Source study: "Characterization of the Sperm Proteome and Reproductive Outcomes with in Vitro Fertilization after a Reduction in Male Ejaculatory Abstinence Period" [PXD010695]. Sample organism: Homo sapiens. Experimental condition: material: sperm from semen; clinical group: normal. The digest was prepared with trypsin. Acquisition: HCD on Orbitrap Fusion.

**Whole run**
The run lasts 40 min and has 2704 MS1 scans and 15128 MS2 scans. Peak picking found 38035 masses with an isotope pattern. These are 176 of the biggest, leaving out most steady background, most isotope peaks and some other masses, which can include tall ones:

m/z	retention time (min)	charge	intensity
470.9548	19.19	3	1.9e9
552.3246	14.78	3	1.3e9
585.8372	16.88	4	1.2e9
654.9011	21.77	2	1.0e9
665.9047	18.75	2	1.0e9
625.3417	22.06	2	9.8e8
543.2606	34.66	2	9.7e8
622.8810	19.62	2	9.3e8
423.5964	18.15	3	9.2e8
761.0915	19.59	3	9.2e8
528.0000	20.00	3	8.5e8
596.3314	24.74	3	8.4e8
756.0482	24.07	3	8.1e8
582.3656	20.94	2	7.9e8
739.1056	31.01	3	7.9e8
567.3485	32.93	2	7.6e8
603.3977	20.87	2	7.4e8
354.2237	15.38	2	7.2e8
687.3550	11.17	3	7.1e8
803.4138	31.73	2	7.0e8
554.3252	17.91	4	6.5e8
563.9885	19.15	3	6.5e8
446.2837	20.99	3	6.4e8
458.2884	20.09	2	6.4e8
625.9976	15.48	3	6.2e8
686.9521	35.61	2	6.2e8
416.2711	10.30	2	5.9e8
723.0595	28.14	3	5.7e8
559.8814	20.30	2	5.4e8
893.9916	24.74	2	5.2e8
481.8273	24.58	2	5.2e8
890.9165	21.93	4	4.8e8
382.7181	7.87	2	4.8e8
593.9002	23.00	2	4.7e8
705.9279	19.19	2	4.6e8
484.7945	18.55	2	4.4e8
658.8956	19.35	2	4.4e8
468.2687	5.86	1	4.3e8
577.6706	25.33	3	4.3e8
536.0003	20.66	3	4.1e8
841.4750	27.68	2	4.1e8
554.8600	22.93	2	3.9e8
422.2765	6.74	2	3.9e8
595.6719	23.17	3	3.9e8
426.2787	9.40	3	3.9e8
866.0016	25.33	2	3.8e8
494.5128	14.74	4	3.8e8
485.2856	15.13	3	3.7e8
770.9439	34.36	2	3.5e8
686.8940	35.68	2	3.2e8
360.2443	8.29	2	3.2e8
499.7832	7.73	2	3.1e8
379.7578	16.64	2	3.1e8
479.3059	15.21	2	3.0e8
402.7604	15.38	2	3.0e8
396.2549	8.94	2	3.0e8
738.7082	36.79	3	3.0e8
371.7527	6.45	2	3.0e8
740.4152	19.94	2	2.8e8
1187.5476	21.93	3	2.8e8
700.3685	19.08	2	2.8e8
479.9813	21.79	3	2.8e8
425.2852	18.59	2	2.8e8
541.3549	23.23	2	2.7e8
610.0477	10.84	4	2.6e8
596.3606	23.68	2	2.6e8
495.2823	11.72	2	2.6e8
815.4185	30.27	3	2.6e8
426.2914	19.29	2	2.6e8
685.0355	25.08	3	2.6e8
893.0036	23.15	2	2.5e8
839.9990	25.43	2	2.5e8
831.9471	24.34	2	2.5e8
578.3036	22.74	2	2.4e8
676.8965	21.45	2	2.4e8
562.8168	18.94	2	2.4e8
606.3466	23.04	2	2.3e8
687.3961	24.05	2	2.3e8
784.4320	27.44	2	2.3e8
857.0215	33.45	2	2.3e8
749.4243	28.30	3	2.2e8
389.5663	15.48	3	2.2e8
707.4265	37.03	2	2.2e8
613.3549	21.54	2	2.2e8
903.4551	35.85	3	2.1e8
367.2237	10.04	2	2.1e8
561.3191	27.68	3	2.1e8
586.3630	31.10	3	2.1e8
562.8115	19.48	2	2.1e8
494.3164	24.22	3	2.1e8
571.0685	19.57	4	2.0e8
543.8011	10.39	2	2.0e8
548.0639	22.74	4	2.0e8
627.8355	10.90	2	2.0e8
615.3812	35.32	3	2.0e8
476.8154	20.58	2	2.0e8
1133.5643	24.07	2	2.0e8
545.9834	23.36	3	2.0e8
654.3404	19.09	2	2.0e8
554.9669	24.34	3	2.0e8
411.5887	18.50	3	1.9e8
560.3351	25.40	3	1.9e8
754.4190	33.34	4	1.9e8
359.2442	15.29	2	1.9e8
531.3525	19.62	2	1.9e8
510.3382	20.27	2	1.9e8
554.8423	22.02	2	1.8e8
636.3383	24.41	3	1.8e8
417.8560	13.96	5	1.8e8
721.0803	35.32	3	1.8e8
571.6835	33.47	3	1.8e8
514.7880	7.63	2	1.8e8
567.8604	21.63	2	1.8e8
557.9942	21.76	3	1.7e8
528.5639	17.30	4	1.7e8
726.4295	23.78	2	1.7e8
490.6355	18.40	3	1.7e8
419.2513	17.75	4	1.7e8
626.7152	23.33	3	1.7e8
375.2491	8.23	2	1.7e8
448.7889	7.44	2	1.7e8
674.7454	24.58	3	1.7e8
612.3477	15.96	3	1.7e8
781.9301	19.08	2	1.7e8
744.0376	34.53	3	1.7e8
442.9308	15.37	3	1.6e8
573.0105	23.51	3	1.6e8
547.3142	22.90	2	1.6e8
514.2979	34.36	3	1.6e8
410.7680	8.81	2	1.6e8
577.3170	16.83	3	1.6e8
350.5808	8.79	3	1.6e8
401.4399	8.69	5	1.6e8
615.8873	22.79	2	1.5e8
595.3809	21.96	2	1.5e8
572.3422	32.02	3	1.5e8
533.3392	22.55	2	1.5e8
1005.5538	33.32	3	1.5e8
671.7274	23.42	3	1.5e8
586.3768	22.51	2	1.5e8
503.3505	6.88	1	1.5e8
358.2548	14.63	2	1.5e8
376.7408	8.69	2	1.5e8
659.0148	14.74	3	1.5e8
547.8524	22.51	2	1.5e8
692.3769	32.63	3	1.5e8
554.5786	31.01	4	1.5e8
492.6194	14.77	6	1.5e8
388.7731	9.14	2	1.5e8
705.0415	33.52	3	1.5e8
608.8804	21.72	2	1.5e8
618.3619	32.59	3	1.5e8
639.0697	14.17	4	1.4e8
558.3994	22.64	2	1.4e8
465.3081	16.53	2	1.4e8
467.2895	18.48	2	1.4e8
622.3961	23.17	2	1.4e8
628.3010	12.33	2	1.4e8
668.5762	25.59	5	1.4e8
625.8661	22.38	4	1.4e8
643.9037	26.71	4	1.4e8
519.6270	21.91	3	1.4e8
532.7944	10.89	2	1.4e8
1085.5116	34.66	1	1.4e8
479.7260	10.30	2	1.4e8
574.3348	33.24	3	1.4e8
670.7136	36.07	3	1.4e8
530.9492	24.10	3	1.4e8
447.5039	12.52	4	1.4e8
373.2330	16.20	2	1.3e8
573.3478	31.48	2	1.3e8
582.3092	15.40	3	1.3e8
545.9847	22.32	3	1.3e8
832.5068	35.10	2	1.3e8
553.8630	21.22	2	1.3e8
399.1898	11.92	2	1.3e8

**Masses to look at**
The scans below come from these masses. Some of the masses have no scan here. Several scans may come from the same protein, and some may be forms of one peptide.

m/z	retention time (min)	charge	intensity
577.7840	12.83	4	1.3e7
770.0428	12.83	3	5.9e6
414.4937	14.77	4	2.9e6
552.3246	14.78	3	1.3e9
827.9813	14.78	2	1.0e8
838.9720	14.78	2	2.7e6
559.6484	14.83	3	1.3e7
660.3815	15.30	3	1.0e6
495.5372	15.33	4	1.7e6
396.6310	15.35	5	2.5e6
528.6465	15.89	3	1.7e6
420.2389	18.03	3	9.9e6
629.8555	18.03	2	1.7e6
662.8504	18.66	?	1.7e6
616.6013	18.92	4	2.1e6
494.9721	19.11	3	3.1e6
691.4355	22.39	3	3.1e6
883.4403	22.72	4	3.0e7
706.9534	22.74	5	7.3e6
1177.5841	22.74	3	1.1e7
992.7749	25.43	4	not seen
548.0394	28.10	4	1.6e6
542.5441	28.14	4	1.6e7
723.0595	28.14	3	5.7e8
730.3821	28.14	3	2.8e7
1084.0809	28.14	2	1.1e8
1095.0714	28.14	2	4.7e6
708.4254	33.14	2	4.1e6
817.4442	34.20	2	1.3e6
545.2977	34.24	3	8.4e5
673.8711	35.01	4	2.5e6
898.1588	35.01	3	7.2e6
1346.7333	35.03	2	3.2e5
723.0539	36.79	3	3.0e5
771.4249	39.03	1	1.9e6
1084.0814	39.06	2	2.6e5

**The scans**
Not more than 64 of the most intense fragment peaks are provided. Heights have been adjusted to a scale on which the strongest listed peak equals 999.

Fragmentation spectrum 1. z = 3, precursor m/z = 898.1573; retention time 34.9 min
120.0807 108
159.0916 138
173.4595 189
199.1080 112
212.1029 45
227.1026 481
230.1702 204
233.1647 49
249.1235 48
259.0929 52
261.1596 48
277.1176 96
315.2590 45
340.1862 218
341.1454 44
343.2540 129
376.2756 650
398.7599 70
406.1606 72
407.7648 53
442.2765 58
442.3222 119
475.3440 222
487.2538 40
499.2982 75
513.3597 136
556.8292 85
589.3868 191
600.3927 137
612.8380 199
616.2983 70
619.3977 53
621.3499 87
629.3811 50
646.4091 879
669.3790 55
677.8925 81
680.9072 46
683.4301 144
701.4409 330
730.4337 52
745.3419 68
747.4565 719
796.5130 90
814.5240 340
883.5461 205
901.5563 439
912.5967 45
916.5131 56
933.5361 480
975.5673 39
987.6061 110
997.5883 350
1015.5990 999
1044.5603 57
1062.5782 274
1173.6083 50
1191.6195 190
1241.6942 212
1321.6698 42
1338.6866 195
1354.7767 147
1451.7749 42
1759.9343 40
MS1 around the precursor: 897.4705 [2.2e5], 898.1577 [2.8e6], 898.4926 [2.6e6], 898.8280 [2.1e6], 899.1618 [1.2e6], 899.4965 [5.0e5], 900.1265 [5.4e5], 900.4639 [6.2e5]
Candidates, best first:
#1 (tmt)-IVASTLSNPELFEEWTGNVK(tmt): firm
Protein: Aspartate aminotransferase, cytoplasmic (GOT1, P17174)
What each peak is:
120.08: Imm-F
159.09: Imm-W
199.11: internal-PE-CO
212.10: internal-NP
227.10: internal-PE
230.17: tag ion
233.16: internal-LF-CO
249.12: internal-FE-CO
259.09: internal-EE
261.16: internal-LF
277.12: internal-FE
315.26: a1
340.19: internal-PEL
341.15: internal-NPE
343.25: b1
376.28: y1
406.16: internal-FEE
442.32: b2
475.34: y2
487.25: internal-PELF
513.36: b3
589.39: y3
600.39: b4
616.30: internal-PELFE
629.38: y4-NH3
646.41: y4
683.43: b5-H2O
701.44: b5
730.43: y5-NH3
745.34: internal-PELFEE
747.46: y5
796.51: b6-H2O
814.52: b6
883.55: b7-H2O
901.56: b7
916.51: y6-NH3
933.54: y6
987.61: a8
997.59: b8-H2O
1015.60: b8
1044.56: y7-H2O
1062.58: y7
1173.61: y8-H2O
1191.62: y8
1241.69: b10
1321.67: y9-NH3
1338.69: y9
1354.78: b11
1451.77: y10
1759.93: b14

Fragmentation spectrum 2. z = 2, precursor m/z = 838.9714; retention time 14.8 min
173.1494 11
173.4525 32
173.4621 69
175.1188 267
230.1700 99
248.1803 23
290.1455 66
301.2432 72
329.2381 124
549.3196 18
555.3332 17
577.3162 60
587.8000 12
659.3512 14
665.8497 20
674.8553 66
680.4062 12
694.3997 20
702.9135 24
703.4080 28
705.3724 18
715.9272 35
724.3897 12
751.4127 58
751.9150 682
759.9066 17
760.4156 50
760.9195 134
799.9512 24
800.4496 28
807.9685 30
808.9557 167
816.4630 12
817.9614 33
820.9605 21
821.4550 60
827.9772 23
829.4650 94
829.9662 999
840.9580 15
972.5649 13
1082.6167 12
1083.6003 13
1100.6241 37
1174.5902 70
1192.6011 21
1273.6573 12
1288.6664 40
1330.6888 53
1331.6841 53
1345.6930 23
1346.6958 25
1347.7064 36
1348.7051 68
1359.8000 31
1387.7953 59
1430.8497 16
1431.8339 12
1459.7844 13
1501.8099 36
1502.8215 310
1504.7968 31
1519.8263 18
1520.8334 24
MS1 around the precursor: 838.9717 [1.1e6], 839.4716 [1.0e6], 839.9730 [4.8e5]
Candidates, best first:
#1 (tmt)-VPEQPVK(tmt)EDR, carrying a sodium ion in place of a proton (+21.982 Da) at an undetermined site: good
Protein: A-kinase anchor protein 3 (AKAP3, O75969)
What each peak is:
175.12: y1
230.17: tag ion
290.15: y2
301.24: a1
329.24: b1
549.32: a3
577.32: b3
665.85: y9-H2O++
674.86: y9++
694.40: b8++
705.37: b4
751.92: b9++
829.97: precursor-H2O++
972.56: y6
1082.62: y7-H2O
1083.60: y7-NH3
1100.62: y7
1330.69: y9-H2O
1331.68: y9-NH3
1348.71: y9
1359.80: a8
1387.80: b8
1502.82: b9

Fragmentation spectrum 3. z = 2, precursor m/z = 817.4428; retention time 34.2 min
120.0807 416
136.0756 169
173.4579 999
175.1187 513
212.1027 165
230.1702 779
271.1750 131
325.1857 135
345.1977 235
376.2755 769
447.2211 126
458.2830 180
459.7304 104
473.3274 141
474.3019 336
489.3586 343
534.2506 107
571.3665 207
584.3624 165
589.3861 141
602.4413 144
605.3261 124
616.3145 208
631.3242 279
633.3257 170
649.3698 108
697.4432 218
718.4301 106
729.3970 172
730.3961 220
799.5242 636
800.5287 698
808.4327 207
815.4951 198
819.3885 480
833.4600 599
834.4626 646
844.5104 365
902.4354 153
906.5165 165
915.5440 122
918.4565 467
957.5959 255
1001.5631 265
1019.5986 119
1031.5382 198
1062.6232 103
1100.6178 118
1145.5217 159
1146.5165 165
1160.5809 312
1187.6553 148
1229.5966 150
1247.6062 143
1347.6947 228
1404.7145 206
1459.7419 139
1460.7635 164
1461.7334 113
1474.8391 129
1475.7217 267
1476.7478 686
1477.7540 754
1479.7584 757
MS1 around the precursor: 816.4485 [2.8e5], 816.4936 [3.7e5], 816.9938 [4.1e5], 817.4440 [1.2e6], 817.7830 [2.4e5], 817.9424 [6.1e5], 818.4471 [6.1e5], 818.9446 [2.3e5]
Candidates, best first:
#1 (tmt)-GC(cam)SVGEVLQ(deam)SVLR: firm
Protein: A-kinase anchor protein 3 (AKAP3, O75969)
What each peak is:
175.12: y1
230.17: tag ion
271.18: y2-NH3
447.22: b2
474.30: y4
534.25: b3
605.33: a4
633.33: b4
808.43: precursor-H2O++
815.50: y7
819.39: b6
918.46: b7
1001.56: y9
1031.54: b8
1100.62: y10
1160.58: b9
1187.66: y11
1229.60: b10-H2O
1247.61: b10
1347.69: y12
1459.74: b12

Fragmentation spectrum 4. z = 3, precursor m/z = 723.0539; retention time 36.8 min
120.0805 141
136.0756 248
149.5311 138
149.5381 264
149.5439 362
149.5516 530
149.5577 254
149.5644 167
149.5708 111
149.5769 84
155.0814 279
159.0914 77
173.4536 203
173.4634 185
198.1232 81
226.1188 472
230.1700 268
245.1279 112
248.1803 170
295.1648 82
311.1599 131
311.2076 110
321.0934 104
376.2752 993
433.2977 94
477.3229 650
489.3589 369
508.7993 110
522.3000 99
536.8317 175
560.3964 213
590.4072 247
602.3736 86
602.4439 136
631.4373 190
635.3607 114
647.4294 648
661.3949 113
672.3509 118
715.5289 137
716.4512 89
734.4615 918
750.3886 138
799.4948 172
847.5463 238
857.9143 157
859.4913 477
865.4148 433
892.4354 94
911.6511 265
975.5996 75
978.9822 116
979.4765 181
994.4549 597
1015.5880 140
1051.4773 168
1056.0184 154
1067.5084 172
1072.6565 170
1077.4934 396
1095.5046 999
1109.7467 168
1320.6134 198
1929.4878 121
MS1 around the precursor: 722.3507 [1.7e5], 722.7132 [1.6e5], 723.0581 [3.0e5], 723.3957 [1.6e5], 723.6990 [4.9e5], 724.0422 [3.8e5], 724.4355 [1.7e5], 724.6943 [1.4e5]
Candidates, best first:
#1 (tmt)-LYEDDETPGALSGLTK(tmt): firm
Protein: A-kinase anchor protein 3 (AKAP3, O75969)
What each peak is:
136.08: Imm-Y
155.08: internal-PG
226.12: internal-PGA
230.17: tag ion
376.28: y1
477.32: y2
536.83: y9++
590.41: y3
635.36: b3
647.43: y4
716.45: y5-H2O
734.46: y5
750.39: b4
847.55: y6
865.41: b5
975.60: y8
994.45: b6
1067.51: a7
1072.66: y9
1077.49: b7-H2O
1095.50: b7
1320.61: b10

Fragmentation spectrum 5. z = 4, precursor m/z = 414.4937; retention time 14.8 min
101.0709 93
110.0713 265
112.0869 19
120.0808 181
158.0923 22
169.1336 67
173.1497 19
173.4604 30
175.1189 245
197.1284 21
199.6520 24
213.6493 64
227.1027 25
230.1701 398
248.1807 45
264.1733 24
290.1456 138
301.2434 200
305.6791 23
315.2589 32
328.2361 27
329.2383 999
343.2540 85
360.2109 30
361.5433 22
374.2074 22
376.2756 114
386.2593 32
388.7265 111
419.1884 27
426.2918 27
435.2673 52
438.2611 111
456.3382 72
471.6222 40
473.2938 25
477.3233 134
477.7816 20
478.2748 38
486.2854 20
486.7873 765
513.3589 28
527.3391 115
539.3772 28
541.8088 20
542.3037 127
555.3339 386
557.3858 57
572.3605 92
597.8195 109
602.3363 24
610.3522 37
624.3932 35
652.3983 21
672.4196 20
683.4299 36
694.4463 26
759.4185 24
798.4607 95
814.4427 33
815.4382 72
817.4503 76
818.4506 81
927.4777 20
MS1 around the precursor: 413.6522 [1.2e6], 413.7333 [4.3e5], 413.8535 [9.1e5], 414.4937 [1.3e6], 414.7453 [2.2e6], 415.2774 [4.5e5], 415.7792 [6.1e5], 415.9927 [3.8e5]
Relative to scan 2, the neutral mass is about 21.98 Da lighter. The peaks in common include that scan's b1, y1 and y2. Shifted by that mass: that scan's b3 to 555.33.
Candidates, best first:
#1 (tmt)-VPEQPVK(tmt)EDR: firm
Protein: A-kinase anchor protein 3 (AKAP3, O75969)
What each peak is:
101.07: Imm-Q
112.09: Imm-R-NH3
158.09: y1-NH3
169.13: internal-PV-CO
175.12: y1
197.13: internal-PV
227.10: internal-PE
230.17: tag ion
290.15: y2
301.24: a1
329.24: b1
388.73: y4++
419.19: y3
426.29: b2
438.26: y5++
477.78: y6-H2O++
478.27: y6-NH3++
486.79: y6++
527.34: a3
541.81: y7-H2O++
542.30: y7-NH3++
555.33: b3
602.34: internal-K(tmt)ED
683.43: internal-PVK(tmt)E
759.42: y4-NH3
798.46: internal-PVK(tmt)ED

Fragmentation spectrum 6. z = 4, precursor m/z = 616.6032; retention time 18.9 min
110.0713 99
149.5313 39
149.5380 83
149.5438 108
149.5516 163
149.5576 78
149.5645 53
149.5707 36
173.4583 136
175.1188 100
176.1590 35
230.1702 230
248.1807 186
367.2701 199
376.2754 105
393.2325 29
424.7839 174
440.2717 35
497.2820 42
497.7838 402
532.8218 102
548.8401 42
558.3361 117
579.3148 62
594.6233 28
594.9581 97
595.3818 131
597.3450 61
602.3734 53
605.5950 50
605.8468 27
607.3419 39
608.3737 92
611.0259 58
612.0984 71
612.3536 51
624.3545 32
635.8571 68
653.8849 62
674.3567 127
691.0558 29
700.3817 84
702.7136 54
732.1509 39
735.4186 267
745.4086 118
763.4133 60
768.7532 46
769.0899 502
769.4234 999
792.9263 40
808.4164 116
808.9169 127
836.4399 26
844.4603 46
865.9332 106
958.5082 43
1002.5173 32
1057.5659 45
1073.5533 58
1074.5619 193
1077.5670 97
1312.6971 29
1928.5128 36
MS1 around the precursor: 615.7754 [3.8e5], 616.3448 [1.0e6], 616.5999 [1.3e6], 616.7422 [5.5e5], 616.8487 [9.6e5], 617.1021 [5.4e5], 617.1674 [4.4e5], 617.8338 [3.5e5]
Candidates, best first:
#1 (tmt)-YK(tmt)EDYIETDDK(tmt)K(tmt): firm
Protein: Serine/threonine-protein kinase LMTK2 (LMTK2, Q8IWU2)
What each peak is:
230.17: tag ion
367.27: y2++
376.28: y1
393.23: b1
424.78: y3++
440.27: b3++
497.78: b4++
532.82: y5++
579.31: b5++
597.35: y6++
612.10: precursor-H2O++++
612.35: precursor-H2O++++ isotope
635.86: b6++
653.88: y7++
691.06: y11+++
700.38: b7++
735.42: y8++
792.93: y9++
808.42: b9++
808.92: b9++ isotope
865.93: b10++

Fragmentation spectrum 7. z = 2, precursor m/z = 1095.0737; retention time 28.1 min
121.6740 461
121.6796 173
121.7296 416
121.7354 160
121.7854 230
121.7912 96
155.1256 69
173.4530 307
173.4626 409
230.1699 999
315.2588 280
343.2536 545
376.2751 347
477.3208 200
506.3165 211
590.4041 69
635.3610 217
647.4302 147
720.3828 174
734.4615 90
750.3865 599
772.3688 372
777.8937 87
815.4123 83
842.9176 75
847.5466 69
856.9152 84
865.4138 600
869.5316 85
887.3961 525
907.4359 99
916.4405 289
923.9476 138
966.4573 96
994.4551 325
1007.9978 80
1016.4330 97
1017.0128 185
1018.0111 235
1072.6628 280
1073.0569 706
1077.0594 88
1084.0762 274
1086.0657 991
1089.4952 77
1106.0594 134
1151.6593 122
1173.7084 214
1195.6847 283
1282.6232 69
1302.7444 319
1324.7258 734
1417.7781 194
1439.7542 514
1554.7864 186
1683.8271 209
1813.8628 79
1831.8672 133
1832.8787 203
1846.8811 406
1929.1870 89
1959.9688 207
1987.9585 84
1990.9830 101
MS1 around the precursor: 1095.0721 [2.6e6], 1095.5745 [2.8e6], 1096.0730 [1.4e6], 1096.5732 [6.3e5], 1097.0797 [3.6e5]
Against scan 4, this peptide measures about 21.99 Da heavier. Recurring here: scan 4's b5, y1, y2, y3, y4, y5, y6 and y9. Moved by the same mass: scan 4's b6 to 1016.43.
Candidates, best first:
#1 (tmt)-LYEDDETPGALSGLTK(tmt) with a sodium ion in place of a proton (+21.982 Da) (unlocalised): good
Protein: A-kinase anchor protein 3 (AKAP3, O75969)
What each peak is:
230.17: tag ion
315.26: a1
343.25: b1
376.28: y1
477.32: y2
506.32: b2
590.40: y3
635.36: b3
647.43: y4
720.38: y12++
734.46: y5
750.39: b4
777.89: y13++
847.55: y6
865.41: b5
923.95: y15++
1016.43: b6
1072.66: y9
1086.07: precursor-H2O++
1173.71: y10
1324.73: y11
1439.75: y12
1554.79: y13
1683.83: y14
1813.86: b15
1846.88: y15

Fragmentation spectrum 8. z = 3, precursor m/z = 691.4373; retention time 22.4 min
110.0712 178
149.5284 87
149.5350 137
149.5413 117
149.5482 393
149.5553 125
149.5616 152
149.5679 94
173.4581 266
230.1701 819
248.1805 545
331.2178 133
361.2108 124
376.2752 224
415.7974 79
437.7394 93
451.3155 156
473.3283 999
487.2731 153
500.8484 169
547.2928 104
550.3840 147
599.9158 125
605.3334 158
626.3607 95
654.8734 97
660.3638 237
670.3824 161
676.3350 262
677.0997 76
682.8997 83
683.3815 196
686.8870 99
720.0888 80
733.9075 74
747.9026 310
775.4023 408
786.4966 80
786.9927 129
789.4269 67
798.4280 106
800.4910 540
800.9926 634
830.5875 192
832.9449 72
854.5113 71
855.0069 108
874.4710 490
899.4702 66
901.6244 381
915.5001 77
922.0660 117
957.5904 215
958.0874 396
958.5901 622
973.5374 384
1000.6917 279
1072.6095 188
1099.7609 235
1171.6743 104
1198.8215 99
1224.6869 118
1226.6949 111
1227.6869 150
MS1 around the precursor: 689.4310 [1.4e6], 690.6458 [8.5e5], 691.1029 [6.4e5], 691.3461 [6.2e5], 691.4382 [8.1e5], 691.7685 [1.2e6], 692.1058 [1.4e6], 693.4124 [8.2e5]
Candidates, best first:
#1 (tmt)-TSEEVVVVVAK(tmt)PK(tmt): firm
Protein: Protein disulfide-isomerase-like protein of the testis (PDILT, Q8N807)
What each peak is:
230.17: tag ion
331.22: b1
376.28: y1
415.80: y3++
451.32: y4++
473.33: y2
500.85: y5++
547.29: b3
550.38: y6++
599.92: y7++
676.34: b4
775.40: b5
800.49: b11++
800.99: b11++ isotope
830.59: y3
874.47: b6
901.62: y4
973.54: b7
1000.69: y5
1072.61: b8
1099.76: y6
1171.67: b9
1198.82: y7

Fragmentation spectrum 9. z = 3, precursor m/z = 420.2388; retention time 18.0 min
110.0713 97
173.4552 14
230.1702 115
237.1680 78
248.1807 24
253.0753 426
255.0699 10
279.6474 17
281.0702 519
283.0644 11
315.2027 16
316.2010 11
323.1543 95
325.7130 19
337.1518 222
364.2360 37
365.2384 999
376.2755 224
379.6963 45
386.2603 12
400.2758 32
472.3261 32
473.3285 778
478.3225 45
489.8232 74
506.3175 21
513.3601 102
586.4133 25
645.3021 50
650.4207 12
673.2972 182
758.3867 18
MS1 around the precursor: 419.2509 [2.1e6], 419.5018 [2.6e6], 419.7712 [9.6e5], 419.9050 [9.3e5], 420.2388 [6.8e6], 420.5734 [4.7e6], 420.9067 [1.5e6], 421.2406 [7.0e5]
Candidates, best first:
#1 (tmt)-DQSPEPK(tmt): good
Protein: A-kinase anchor protein 3 (AKAP3, O75969)
What each peak is:
230.17: tag ion
237.17: y2++
376.28: y1
473.33: y2

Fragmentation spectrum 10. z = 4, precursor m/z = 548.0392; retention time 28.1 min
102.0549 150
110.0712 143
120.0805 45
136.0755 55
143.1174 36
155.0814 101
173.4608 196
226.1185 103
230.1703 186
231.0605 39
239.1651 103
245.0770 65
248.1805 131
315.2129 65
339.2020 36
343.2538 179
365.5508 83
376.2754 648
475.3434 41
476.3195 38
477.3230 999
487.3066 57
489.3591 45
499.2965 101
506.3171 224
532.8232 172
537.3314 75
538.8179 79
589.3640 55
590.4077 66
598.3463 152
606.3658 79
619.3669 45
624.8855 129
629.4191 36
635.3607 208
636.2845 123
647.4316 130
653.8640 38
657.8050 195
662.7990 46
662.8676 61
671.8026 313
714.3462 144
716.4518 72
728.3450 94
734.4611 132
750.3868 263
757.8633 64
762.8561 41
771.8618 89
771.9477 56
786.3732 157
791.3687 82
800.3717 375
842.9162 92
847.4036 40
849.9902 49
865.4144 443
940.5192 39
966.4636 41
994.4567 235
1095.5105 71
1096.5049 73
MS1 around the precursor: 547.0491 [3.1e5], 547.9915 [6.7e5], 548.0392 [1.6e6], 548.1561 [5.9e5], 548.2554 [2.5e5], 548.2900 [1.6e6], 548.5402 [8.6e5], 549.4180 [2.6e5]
Same neutral mass and time as scan 7, whose b2, b3, b4, b5, y2, y3, y4 and y5 recur. So this is probably the same peptide, although on its own this scan gives no match.
Candidates, best first: unknown

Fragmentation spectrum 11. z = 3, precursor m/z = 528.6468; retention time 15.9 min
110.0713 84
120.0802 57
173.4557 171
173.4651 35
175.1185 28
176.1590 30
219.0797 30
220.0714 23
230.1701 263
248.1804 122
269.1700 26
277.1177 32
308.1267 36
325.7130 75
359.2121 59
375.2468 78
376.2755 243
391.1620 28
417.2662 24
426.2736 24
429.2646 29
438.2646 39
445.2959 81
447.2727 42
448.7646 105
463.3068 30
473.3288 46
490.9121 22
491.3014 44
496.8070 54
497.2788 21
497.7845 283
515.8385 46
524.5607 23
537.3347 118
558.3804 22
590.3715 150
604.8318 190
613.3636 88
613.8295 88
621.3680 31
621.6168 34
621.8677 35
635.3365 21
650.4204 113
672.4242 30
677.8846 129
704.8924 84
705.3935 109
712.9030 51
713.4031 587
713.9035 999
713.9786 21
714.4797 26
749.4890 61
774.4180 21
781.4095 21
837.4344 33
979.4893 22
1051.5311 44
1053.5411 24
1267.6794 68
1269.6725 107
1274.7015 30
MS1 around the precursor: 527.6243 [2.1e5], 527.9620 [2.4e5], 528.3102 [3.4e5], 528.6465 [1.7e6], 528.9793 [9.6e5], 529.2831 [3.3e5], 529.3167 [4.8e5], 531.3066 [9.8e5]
Candidates, best first:
#1 (tmt)-EYK(tmt)DVDK(tmt): good
Protein: Adenylyl cyclase-associated protein 1 (CAP1, Q01518)
What each peak is:
230.17: tag ion
359.21: b1
376.28: y1
491.30: y2
497.78: b4++
590.37: y3
604.83: b6++
613.36: y6++
705.39: y4

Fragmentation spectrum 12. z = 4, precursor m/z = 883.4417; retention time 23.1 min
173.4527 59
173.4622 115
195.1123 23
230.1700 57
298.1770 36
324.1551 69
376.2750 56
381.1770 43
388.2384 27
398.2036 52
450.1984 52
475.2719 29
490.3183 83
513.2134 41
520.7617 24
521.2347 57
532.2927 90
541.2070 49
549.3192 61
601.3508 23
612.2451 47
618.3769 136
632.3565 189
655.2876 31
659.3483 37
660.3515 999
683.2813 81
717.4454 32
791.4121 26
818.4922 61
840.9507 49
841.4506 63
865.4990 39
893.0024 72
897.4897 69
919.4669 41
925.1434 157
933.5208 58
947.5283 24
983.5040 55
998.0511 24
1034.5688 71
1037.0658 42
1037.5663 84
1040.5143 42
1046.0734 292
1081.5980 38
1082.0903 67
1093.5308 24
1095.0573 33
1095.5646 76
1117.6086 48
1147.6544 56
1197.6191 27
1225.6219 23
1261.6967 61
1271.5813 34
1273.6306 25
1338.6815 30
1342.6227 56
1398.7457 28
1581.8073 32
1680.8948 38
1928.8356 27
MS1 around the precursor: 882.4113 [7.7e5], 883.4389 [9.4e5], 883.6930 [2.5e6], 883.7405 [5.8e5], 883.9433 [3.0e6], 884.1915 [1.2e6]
Candidates, best first:
#1 (tmt)-GTSGQPPEGC(cam)AAPTVIVS(ph)NHNLTDTVQNK(tmt): firm
Protein: A-kinase anchor protein 3 (AKAP3, O75969)
What each peak is:
195.11: internal-PP
230.17: tag ion
298.18: internal-PTV
324.16: internal-PPE
376.28: y1
381.18: internal-PPEG
388.24: b2
475.27: b3
490.32: y2
532.29: b4
541.21: internal-PPEGC(cam)
601.35: y3-NH3
612.25: internal-PPEGC(cam)A
618.38: y3
632.36: a5
660.35: b5
717.45: y4
791.41: y12-H3PO4++
818.49: y5
840.95: y13-H3PO4++
841.45: y13-H3PO4++ isotope
897.49: y14-H3PO4++
933.52: y6
983.50: b8
1034.57: y7
1040.51: b9
1046.07: y17-H3PO4++
1081.60: y18-H3PO4++
1082.09: y18-H3PO4++ isotope
1095.06: y17++
1095.56: y17++ isotope
1147.65: y8
1261.70: y9
1271.58: b11
1338.68: y23-H3PO4++
1342.62: b12
1398.75: y10
1581.81: y12-H3PO4
1680.89: y13-H3PO4

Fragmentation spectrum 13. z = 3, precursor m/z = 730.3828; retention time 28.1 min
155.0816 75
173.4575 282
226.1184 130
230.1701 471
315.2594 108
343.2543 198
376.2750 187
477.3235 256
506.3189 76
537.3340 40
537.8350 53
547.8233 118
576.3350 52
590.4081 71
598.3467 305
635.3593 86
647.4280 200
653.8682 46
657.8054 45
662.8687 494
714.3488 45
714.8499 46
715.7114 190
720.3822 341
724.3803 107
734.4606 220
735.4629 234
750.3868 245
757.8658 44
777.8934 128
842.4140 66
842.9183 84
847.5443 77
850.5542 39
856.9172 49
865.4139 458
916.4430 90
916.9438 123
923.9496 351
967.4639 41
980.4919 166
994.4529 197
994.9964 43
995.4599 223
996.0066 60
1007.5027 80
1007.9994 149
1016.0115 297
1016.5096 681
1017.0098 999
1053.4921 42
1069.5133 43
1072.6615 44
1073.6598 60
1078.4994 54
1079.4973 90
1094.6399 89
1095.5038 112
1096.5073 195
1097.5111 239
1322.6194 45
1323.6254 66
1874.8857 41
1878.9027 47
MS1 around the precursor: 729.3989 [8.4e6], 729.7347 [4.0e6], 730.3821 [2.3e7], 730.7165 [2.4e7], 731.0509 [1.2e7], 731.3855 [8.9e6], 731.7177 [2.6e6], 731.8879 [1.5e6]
Same neutral mass and time as scan 7, whose y3, y4, y5, y6, y9, y12++, y13++ and y15++ recur. So it is probably the same peptide, though this scan can't settle it alone.
Candidates, best first: unassigned

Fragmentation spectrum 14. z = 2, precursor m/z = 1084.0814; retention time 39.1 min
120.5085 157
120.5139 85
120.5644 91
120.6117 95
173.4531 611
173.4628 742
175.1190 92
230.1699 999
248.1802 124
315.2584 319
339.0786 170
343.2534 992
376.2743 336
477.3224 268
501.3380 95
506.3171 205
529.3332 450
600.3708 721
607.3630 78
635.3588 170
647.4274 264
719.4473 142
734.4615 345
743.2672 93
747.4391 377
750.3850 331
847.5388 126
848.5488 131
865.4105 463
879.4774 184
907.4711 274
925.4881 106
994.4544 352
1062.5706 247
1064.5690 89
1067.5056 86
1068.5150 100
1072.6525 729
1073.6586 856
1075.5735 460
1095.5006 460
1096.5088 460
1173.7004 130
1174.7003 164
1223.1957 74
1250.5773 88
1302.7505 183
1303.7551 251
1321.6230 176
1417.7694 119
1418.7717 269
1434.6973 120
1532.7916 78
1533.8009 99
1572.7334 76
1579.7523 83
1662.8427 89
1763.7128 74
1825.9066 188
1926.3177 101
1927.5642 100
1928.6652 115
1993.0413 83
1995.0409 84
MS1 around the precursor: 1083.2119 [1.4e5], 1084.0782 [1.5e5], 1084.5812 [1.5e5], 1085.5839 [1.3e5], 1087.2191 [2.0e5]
Same neutral mass as scan 4, in a different charge state, but 2 min later. The peaks in common include scan 4's b6, b7, y1, y2, y4, y5, y6 and y9.
Candidates, best first:
#1 (tmt)-LYEDDETPGALSGLTK(tmt): firm
Protein: A-kinase anchor protein 3 (AKAP3, O75969)
What each peak is:
230.17: tag ion
315.26: a1
343.25: b1
376.27: y1
477.32: y2
506.32: b2
607.36: a3
635.36: b3
647.43: y4
734.46: y5
750.39: b4
847.54: y6
848.55: y6 isotope
865.41: b5
994.45: b6
1067.51: a7
1068.52: a7 isotope
1072.65: y9
1073.66: y9 isotope
1075.57: precursor-NH3++
1095.50: b7
1096.51: b7 isotope
1173.70: y10
1174.70: y10 isotope
1302.75: y11
1303.76: y11 isotope
1417.77: y12
1532.79: y13
1533.80: y13 isotope

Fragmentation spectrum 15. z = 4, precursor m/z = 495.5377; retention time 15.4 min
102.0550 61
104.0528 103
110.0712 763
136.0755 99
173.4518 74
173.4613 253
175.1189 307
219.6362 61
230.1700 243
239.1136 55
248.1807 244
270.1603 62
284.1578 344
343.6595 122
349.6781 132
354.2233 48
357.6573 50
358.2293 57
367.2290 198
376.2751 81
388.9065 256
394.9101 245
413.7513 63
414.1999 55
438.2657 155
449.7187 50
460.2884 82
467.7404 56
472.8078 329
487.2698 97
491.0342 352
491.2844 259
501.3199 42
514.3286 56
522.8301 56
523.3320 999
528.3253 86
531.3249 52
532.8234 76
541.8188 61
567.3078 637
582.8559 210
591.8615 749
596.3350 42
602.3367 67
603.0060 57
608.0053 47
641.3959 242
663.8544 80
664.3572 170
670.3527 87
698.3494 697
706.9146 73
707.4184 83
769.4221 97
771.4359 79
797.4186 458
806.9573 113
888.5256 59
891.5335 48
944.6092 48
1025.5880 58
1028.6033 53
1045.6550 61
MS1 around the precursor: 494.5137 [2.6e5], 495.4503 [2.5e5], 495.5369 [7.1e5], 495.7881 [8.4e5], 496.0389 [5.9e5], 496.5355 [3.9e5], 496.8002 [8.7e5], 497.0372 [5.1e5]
Candidates, best first:
#1 (tmt)-HAEMVHTGLK(tmt)LER: firm
Protein: Adenylyl cyclase-associated protein 1 (CAP1, Q01518)
What each peak is:
102.06: Imm-E
104.05: Imm-M
110.07: Imm-H
175.12: y1
219.64: b2++
230.17: tag ion
239.11: internal-HT
284.16: b3++
349.68: b4++
367.23: b1
394.91: y8+++
438.27: b2
467.74: b6++
472.81: y6++
491.03: precursor-H2O++++
491.28: precursor-NH3++++
514.33: y7-H2O++
523.33: y7++
567.31: b3
582.86: y8-H2O++
591.86: y8++
602.34: b12+++
641.40: y9++
670.35: a4
698.35: b4
706.91: y10++
707.42: y10++ isotope
769.42: a5
771.44: y11++
797.42: b5
806.96: y12++
944.61: y6
1045.66: y7

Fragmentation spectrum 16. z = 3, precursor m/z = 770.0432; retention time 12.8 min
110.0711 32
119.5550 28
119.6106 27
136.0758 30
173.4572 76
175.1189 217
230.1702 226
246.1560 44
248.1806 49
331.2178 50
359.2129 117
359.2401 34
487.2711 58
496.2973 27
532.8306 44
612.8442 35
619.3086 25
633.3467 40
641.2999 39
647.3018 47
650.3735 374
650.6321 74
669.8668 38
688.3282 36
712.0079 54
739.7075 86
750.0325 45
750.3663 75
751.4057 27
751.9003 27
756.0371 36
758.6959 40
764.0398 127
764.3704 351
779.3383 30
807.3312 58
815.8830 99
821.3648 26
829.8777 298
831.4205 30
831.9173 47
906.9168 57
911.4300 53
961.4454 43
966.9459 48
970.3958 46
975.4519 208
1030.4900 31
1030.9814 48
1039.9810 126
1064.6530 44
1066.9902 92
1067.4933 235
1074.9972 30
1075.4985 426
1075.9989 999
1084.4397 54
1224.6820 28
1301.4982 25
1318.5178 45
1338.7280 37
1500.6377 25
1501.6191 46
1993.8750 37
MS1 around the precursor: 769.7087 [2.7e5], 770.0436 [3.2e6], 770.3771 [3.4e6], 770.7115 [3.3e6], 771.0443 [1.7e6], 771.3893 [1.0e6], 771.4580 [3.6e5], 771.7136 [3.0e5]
Candidates, best first:
#1 (tmt)-EQC(cam)C(cam)YNC(cam)GK(tmt)PGHLAR: firm
Protein: CCHC-type zinc finger nucleic acid binding protein (CNBP, P62633)
What each peak is:
110.07: Imm-H
136.08: Imm-Y
175.12: y1
230.17: tag ion
246.16: y2
331.22: a1
359.21: b1
359.24: y3
487.27: b2
496.30: y4
532.83: y8++
612.84: y9++
619.31: a3
633.35: y6-NH3
647.30: b3
650.37: y6
669.87: y10++
751.41: y11++
764.04: precursor-H2O+++
764.37: precursor-NH3+++
779.34: a4
807.33: b4
821.36: b9-NH3++
829.88: b9++
831.42: y12++
831.92: y12++ isotope
906.92: b11++
911.43: y13++
970.40: b5
975.45: b12++
1064.65: y8
1084.44: b6
1224.68: y9
1301.50: b8
1338.73: y10

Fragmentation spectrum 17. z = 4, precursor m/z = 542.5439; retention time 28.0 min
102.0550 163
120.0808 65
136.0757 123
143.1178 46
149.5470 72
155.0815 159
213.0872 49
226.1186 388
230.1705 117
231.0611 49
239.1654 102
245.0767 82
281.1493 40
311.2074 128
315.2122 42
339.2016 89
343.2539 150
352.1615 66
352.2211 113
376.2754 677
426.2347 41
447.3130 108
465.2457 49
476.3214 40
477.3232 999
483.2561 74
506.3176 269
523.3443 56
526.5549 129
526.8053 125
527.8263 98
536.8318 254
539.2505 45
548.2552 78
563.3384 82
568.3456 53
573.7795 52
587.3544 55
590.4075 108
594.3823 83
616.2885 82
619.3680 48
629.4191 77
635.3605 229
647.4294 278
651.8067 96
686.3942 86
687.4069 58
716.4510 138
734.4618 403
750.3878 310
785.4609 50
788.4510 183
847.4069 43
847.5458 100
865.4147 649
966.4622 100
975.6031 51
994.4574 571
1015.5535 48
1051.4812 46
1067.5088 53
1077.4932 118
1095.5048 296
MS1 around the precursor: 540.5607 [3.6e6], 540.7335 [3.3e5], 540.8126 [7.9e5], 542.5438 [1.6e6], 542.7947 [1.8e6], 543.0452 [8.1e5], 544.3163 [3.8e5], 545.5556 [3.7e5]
The same neutral mass as scan 14, in a different charge state, but 11 min earlier. Shared peaks include that scan's b5, b6, b7, y1, y2, y4, y5 and y6.
Candidates, best first:
#1 (tmt)-LYEDDETPGALSGLTK(tmt): firm
Protein: A-kinase anchor protein 3 (AKAP3, O75969)
What each peak is:
102.06: Imm-E
136.08: Imm-Y
155.08: internal-PG
226.12: internal-PGA
230.17: tag ion
231.06: internal-DD
239.17: y2++
245.08: internal-ED
315.21: y4-H2O++
339.20: internal-PGAL
343.25: b1
376.28: y1
426.23: internal-PGALS
477.32: y2
483.26: internal-PGALSG
506.32: b2
527.83: y9-H2O++
536.83: y9++
587.35: y10++
590.41: y3
629.42: y4-H2O
635.36: b3
647.43: y4
716.45: y5-H2O
734.46: y5
750.39: b4
847.41: b5-H2O
847.55: y6
865.41: b5
966.46: a6
975.60: y8
994.46: b6
1067.51: a7
1077.49: b7-H2O
1095.50: b7

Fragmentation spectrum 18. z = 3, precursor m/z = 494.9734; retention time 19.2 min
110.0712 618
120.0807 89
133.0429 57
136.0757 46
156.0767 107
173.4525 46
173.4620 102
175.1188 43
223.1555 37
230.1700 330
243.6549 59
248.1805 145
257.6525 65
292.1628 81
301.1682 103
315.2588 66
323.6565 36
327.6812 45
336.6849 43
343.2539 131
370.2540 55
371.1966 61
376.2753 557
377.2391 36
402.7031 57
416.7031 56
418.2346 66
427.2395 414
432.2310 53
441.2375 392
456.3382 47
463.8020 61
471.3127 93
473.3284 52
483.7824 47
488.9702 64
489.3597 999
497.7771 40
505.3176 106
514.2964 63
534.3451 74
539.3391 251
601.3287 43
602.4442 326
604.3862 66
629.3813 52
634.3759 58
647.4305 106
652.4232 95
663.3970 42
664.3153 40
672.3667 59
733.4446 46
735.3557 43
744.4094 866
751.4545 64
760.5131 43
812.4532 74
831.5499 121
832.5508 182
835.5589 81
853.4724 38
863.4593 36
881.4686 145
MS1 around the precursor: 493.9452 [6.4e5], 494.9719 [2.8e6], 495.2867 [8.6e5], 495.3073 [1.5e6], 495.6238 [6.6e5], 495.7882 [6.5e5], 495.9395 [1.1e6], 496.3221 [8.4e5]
Candidates, best first:
#1 (tmt)-LQTGDHILK(tmt): firm
Protein: InaD-like protein (PATJ, Q8NI35)
What each peak is:
110.07: Imm-H
230.17: tag ion
315.26: a1
343.25: b1
370.25: y4++
376.28: y1
432.23: b6-H2O++
441.24: b6++
471.31: b2
488.97: precursor-H2O+++
489.36: y2
497.78: b7++
602.44: y3
629.38: b4
744.41: b5
853.47: a6
863.46: b6-H2O
881.47: b6

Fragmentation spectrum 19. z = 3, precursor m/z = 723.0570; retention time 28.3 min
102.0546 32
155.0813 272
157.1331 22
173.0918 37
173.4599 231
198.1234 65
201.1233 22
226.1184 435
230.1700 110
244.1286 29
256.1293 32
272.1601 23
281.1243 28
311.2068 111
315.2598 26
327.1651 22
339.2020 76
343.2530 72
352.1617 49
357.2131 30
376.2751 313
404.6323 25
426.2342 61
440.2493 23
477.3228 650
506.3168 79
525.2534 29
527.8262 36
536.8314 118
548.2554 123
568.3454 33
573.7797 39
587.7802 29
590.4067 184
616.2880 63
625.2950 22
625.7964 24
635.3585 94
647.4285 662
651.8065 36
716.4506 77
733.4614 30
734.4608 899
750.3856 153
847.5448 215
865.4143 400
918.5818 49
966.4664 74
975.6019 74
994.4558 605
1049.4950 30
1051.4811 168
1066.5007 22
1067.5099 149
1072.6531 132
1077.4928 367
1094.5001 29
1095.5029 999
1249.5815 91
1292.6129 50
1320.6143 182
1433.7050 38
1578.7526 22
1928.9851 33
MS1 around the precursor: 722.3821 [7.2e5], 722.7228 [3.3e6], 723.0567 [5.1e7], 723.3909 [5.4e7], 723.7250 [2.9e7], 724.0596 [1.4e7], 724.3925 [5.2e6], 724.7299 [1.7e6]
The same neutral mass as scan 14, in a different charge state, but 11 min earlier. Shared peaks include that scan's b6, b7, y1, y2, y4, y5, y6 and y9.
Candidates, best first:
#1 (tmt)-LYEDDETPGALSGLTK(tmt): firm
Protein: A-kinase anchor protein 3 (AKAP3, O75969)
What each peak is:
102.05: Imm-E
155.08: internal-PG
201.12: internal-LS
226.12: internal-PGA
230.17: tag ion
256.13: internal-TPG
272.16: internal-ALS
315.26: a1
327.17: internal-TPGA
339.20: internal-PGAL
343.25: b1
376.28: y1
426.23: internal-PGALS
477.32: y2
506.32: b2
527.83: y9-H2O++
536.83: y9++
590.41: y3
635.36: b3
647.43: y4
716.45: y5-H2O
734.46: y5
750.39: b4
847.54: y6
865.41: b5
918.58: y7
966.47: a6
975.60: y8
994.46: b6
1067.51: a7
1072.65: y9
1077.49: b7-H2O
1095.50: b7
1249.58: b9
1292.61: a10
1320.61: b10
1433.71: b11

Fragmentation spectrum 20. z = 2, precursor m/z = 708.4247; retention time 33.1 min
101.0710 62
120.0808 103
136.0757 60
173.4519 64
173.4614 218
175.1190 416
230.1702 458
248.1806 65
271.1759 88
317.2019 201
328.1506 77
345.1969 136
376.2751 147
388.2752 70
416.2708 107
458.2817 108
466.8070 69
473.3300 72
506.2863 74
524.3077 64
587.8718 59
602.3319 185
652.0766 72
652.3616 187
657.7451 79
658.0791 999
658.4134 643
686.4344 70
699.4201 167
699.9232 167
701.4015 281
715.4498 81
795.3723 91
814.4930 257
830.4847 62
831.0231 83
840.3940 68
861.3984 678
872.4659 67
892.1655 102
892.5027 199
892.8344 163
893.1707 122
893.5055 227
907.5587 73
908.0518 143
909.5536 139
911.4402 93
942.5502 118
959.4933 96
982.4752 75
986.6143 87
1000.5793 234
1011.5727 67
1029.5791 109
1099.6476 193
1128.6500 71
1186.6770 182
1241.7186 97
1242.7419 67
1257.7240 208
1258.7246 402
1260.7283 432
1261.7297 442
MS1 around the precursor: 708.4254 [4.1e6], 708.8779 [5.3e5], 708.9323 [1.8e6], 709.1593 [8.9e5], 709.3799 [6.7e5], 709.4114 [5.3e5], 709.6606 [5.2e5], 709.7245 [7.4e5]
Compared with scan 3, this peptide measures about 218.04 Da lighter. The peaks in common include that scan's y1. Moved by the same mass: that scan's b9 to 942.55 (b7 here), b10 to 1029.58 (b8 here), b12 to 1241.72 (b10 here).
Candidates, best first:
#1 (tmt)-SVGEVLQSVLR: firm
Protein: A-kinase anchor protein 3 (AKAP3, O75969)
What each peak is:
101.07: Imm-Q
175.12: y1
230.17: tag ion
271.18: y2-NH3
317.20: b1
388.28: a2
416.27: b2
602.33: b4
699.42: precursor-H2O++
699.92: precursor-NH3++
701.40: b5
715.45: y6
814.49: b6
942.55: b7
1000.58: y9
1011.57: b8-H2O
1029.58: b8
1099.65: y10
1128.65: b9
1241.72: b10

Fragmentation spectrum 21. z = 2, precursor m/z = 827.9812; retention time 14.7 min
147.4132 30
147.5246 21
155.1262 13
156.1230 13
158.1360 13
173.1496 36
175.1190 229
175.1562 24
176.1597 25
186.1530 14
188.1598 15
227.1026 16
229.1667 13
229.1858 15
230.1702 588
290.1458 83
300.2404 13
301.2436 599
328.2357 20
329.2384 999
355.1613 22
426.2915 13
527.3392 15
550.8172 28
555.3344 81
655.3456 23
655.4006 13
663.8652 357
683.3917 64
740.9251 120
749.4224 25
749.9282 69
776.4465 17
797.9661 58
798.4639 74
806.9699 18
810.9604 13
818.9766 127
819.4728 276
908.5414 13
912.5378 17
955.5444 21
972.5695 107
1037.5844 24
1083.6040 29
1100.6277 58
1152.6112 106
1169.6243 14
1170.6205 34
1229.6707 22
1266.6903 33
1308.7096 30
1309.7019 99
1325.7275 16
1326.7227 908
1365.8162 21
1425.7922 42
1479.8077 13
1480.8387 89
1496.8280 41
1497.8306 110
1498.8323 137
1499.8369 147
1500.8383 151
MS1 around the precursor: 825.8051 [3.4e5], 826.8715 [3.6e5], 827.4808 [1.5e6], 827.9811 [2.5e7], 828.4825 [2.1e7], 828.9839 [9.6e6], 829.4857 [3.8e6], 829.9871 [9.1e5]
Same neutral mass as scan 5, at another charge and at about the same time. Recurring here: that scan's b1, b2, b3, y1 and y2.
Candidates, best first:
#1 (tmt)-VPEQPVK(tmt)EDR: firm
Protein: A-kinase anchor protein 3 (AKAP3, O75969)
What each peak is:
175.12: y1
227.10: internal-PE
230.17: tag ion
290.15: y2
301.24: a1
329.24: b1
355.16: internal-PEQ
426.29: b2
527.34: a3
550.82: y7++
555.33: b3
655.35: y9-NH3++
655.40: a4
663.87: y9++
683.39: b4
740.93: b9++
776.45: y4
818.98: precursor-H2O++
819.47: precursor-NH3++
908.54: internal-PEQPVK(tmt)
955.54: y6-NH3
972.57: y6
1083.60: y7-NH3
1100.63: y7
1229.67: y8
1308.71: y9-H2O
1309.70: y9-NH3
1326.72: y9
1365.82: b8
1480.84: b9

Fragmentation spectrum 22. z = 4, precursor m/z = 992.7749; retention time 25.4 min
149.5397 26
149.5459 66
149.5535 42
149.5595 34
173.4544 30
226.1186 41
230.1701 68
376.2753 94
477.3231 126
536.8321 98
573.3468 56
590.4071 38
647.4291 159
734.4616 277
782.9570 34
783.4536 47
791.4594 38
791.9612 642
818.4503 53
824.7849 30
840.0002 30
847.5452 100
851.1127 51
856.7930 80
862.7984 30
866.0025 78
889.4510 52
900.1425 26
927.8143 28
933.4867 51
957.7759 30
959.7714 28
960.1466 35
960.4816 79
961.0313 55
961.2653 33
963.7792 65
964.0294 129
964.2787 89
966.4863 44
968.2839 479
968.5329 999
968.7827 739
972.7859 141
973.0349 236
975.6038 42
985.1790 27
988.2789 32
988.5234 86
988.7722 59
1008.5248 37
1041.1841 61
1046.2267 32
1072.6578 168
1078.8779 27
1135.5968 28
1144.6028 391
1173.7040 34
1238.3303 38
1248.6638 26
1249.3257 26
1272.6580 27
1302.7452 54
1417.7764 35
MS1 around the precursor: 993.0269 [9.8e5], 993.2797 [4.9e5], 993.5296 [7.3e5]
Relative to scan 19, the neutral mass is about 1800.92 Da heavier. Shared peaks include that scan's y2, y3, y4, y5, y6, y8, y9 and y9++.
Candidates, best first:
#1 (tmt)-K(tmt)LC(cam)ERPLASS(ph)PPRLYEDDETPGALSGLTK(tmt): good
Protein: A-kinase anchor protein 3 (AKAP3, O75969)
What each peak is:
226.12: internal-PGA
230.17: tag ion
376.28: y1
477.32: y2
536.83: y9++
573.35: b5++
590.41: y3
647.43: y4
734.46: y5
791.96: b10-H3PO4++
847.55: y6
851.11: b17+++
889.45: b18+++
968.28: precursor-H3PO4++++
968.53: precursor-H3PO4++++ isotope
968.78: precursor-H3PO4++++ 2nd isotope
975.60: y8
988.28: precursor-H2O++++
988.52: precursor-NH3++++
988.77: precursor-NH3++++ isotope
1041.18: b23+++
1072.66: y9
1078.88: b24+++
1135.60: y19-H2O++
1144.60: y19++
1173.70: y10
1302.75: y11
1417.78: y12

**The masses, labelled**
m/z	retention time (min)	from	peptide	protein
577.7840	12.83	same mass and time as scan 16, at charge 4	(tmt)-EQC(cam)C(cam)YNC(cam)GK(tmt)PGHLAR	CNBP
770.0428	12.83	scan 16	(tmt)-EQC(cam)C(cam)YNC(cam)GK(tmt)PGHLAR	CNBP
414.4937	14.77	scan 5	(tmt)-VPEQPVK(tmt)EDR	AKAP3
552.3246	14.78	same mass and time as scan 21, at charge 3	(tmt)-VPEQPVK(tmt)EDR	AKAP3
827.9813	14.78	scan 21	(tmt)-VPEQPVK(tmt)EDR	AKAP3
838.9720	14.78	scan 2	(tmt)-VPEQPVK(tmt)EDR, carrying a sodium ion in place of a proton (+21.982 Da) at an undetermined site	AKAP3
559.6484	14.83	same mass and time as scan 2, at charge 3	(tmt)-VPEQPVK(tmt)EDR and a sodium ion in place of a proton (+21.982 Da), position not fixed by the fragments	AKAP3
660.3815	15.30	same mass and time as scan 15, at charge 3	(tmt)-HAEMVHTGLK(tmt)LER	CAP1
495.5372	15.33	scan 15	(tmt)-HAEMVHTGLK(tmt)LER	CAP1
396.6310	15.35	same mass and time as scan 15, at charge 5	(tmt)-HAEMVHTGLK(tmt)LER	CAP1
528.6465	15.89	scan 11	(tmt)-EYK(tmt)DVDK(tmt)	CAP1
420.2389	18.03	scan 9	(tmt)-DQSPEPK(tmt)	AKAP3
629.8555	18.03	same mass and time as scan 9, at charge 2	(tmt)-DQSPEPK(tmt)	AKAP3
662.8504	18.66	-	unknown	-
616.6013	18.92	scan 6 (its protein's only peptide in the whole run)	(tmt)-YK(tmt)EDYIETDDK(tmt)K(tmt)	LMTK2 (rests on one peptide)
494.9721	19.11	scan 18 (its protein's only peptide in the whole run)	(tmt)-LQTGDHILK(tmt)	PATJ (rests on one peptide)
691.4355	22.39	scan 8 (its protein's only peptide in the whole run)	(tmt)-TSEEVVVVVAK(tmt)PK(tmt)	PDILT (rests on one peptide)
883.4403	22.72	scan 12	(tmt)-GTSGQPPEGC(cam)AAPTVIVS(ph)NHNLTDTVQNK(tmt)	AKAP3
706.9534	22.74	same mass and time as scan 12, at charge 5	(tmt)-GTSGQPPEGC(cam)AAPTVIVS(ph)NHNLTDTVQNK(tmt)	AKAP3
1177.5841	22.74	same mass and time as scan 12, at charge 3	(tmt)-GTSGQPPEGC(cam)AAPTVIVS(ph)NHNLTDTVQNK(tmt)	AKAP3
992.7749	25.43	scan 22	(tmt)-K(tmt)LC(cam)ERPLASS(ph)PPRLYEDDETPGALSGLTK(tmt)	AKAP3
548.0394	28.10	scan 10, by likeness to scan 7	(tmt)-LYEDDETPGALSGLTK(tmt) plus a sodium ion in place of a proton (+21.982 Da), site not determined	AKAP3
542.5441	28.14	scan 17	(tmt)-LYEDDETPGALSGLTK(tmt)	AKAP3
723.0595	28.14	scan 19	(tmt)-LYEDDETPGALSGLTK(tmt)	AKAP3
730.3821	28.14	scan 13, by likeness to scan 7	(tmt)-LYEDDETPGALSGLTK(tmt) and a sodium ion in place of a proton (+21.982 Da), position not fixed by the fragments	AKAP3
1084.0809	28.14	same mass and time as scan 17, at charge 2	(tmt)-LYEDDETPGALSGLTK(tmt)	AKAP3
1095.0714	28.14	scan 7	(tmt)-LYEDDETPGALSGLTK(tmt) with a sodium ion in place of a proton (+21.982 Da); the site is not settled	AKAP3
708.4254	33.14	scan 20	(tmt)-SVGEVLQSVLR	AKAP3
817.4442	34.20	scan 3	(tmt)-GC(cam)SVGEVLQ(deam)SVLR	AKAP3
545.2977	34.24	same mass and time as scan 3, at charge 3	(tmt)-GC(cam)SVGEVLQ(deam)SVLR	AKAP3
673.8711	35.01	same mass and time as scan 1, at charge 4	(tmt)-IVASTLSNPELFEEWTGNVK(tmt)	GOT1
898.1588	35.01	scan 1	(tmt)-IVASTLSNPELFEEWTGNVK(tmt)	GOT1
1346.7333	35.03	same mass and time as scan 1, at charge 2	(tmt)-IVASTLSNPELFEEWTGNVK(tmt)	GOT1
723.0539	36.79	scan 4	(tmt)-LYEDDETPGALSGLTK(tmt)	AKAP3
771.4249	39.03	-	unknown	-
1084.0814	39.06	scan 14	(tmt)-LYEDDETPGALSGLTK(tmt)	AKAP3

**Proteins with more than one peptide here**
- Scans 2, 3, 4, 5, 7, 9, 12, 14, 17, 19, 20, 21 and 22: 7 peptides of A-kinase anchor protein 3 (AKAP3, O75969). These scans cover residues 610-655, 743-771 and 814-826 of its 853 residues.
- Scans 11 and 15: 2 peptides of Adenylyl cyclase-associated protein 1 (CAP1, Q01518). These scans cover residues 72-84 and 171-177 of its 475 residues.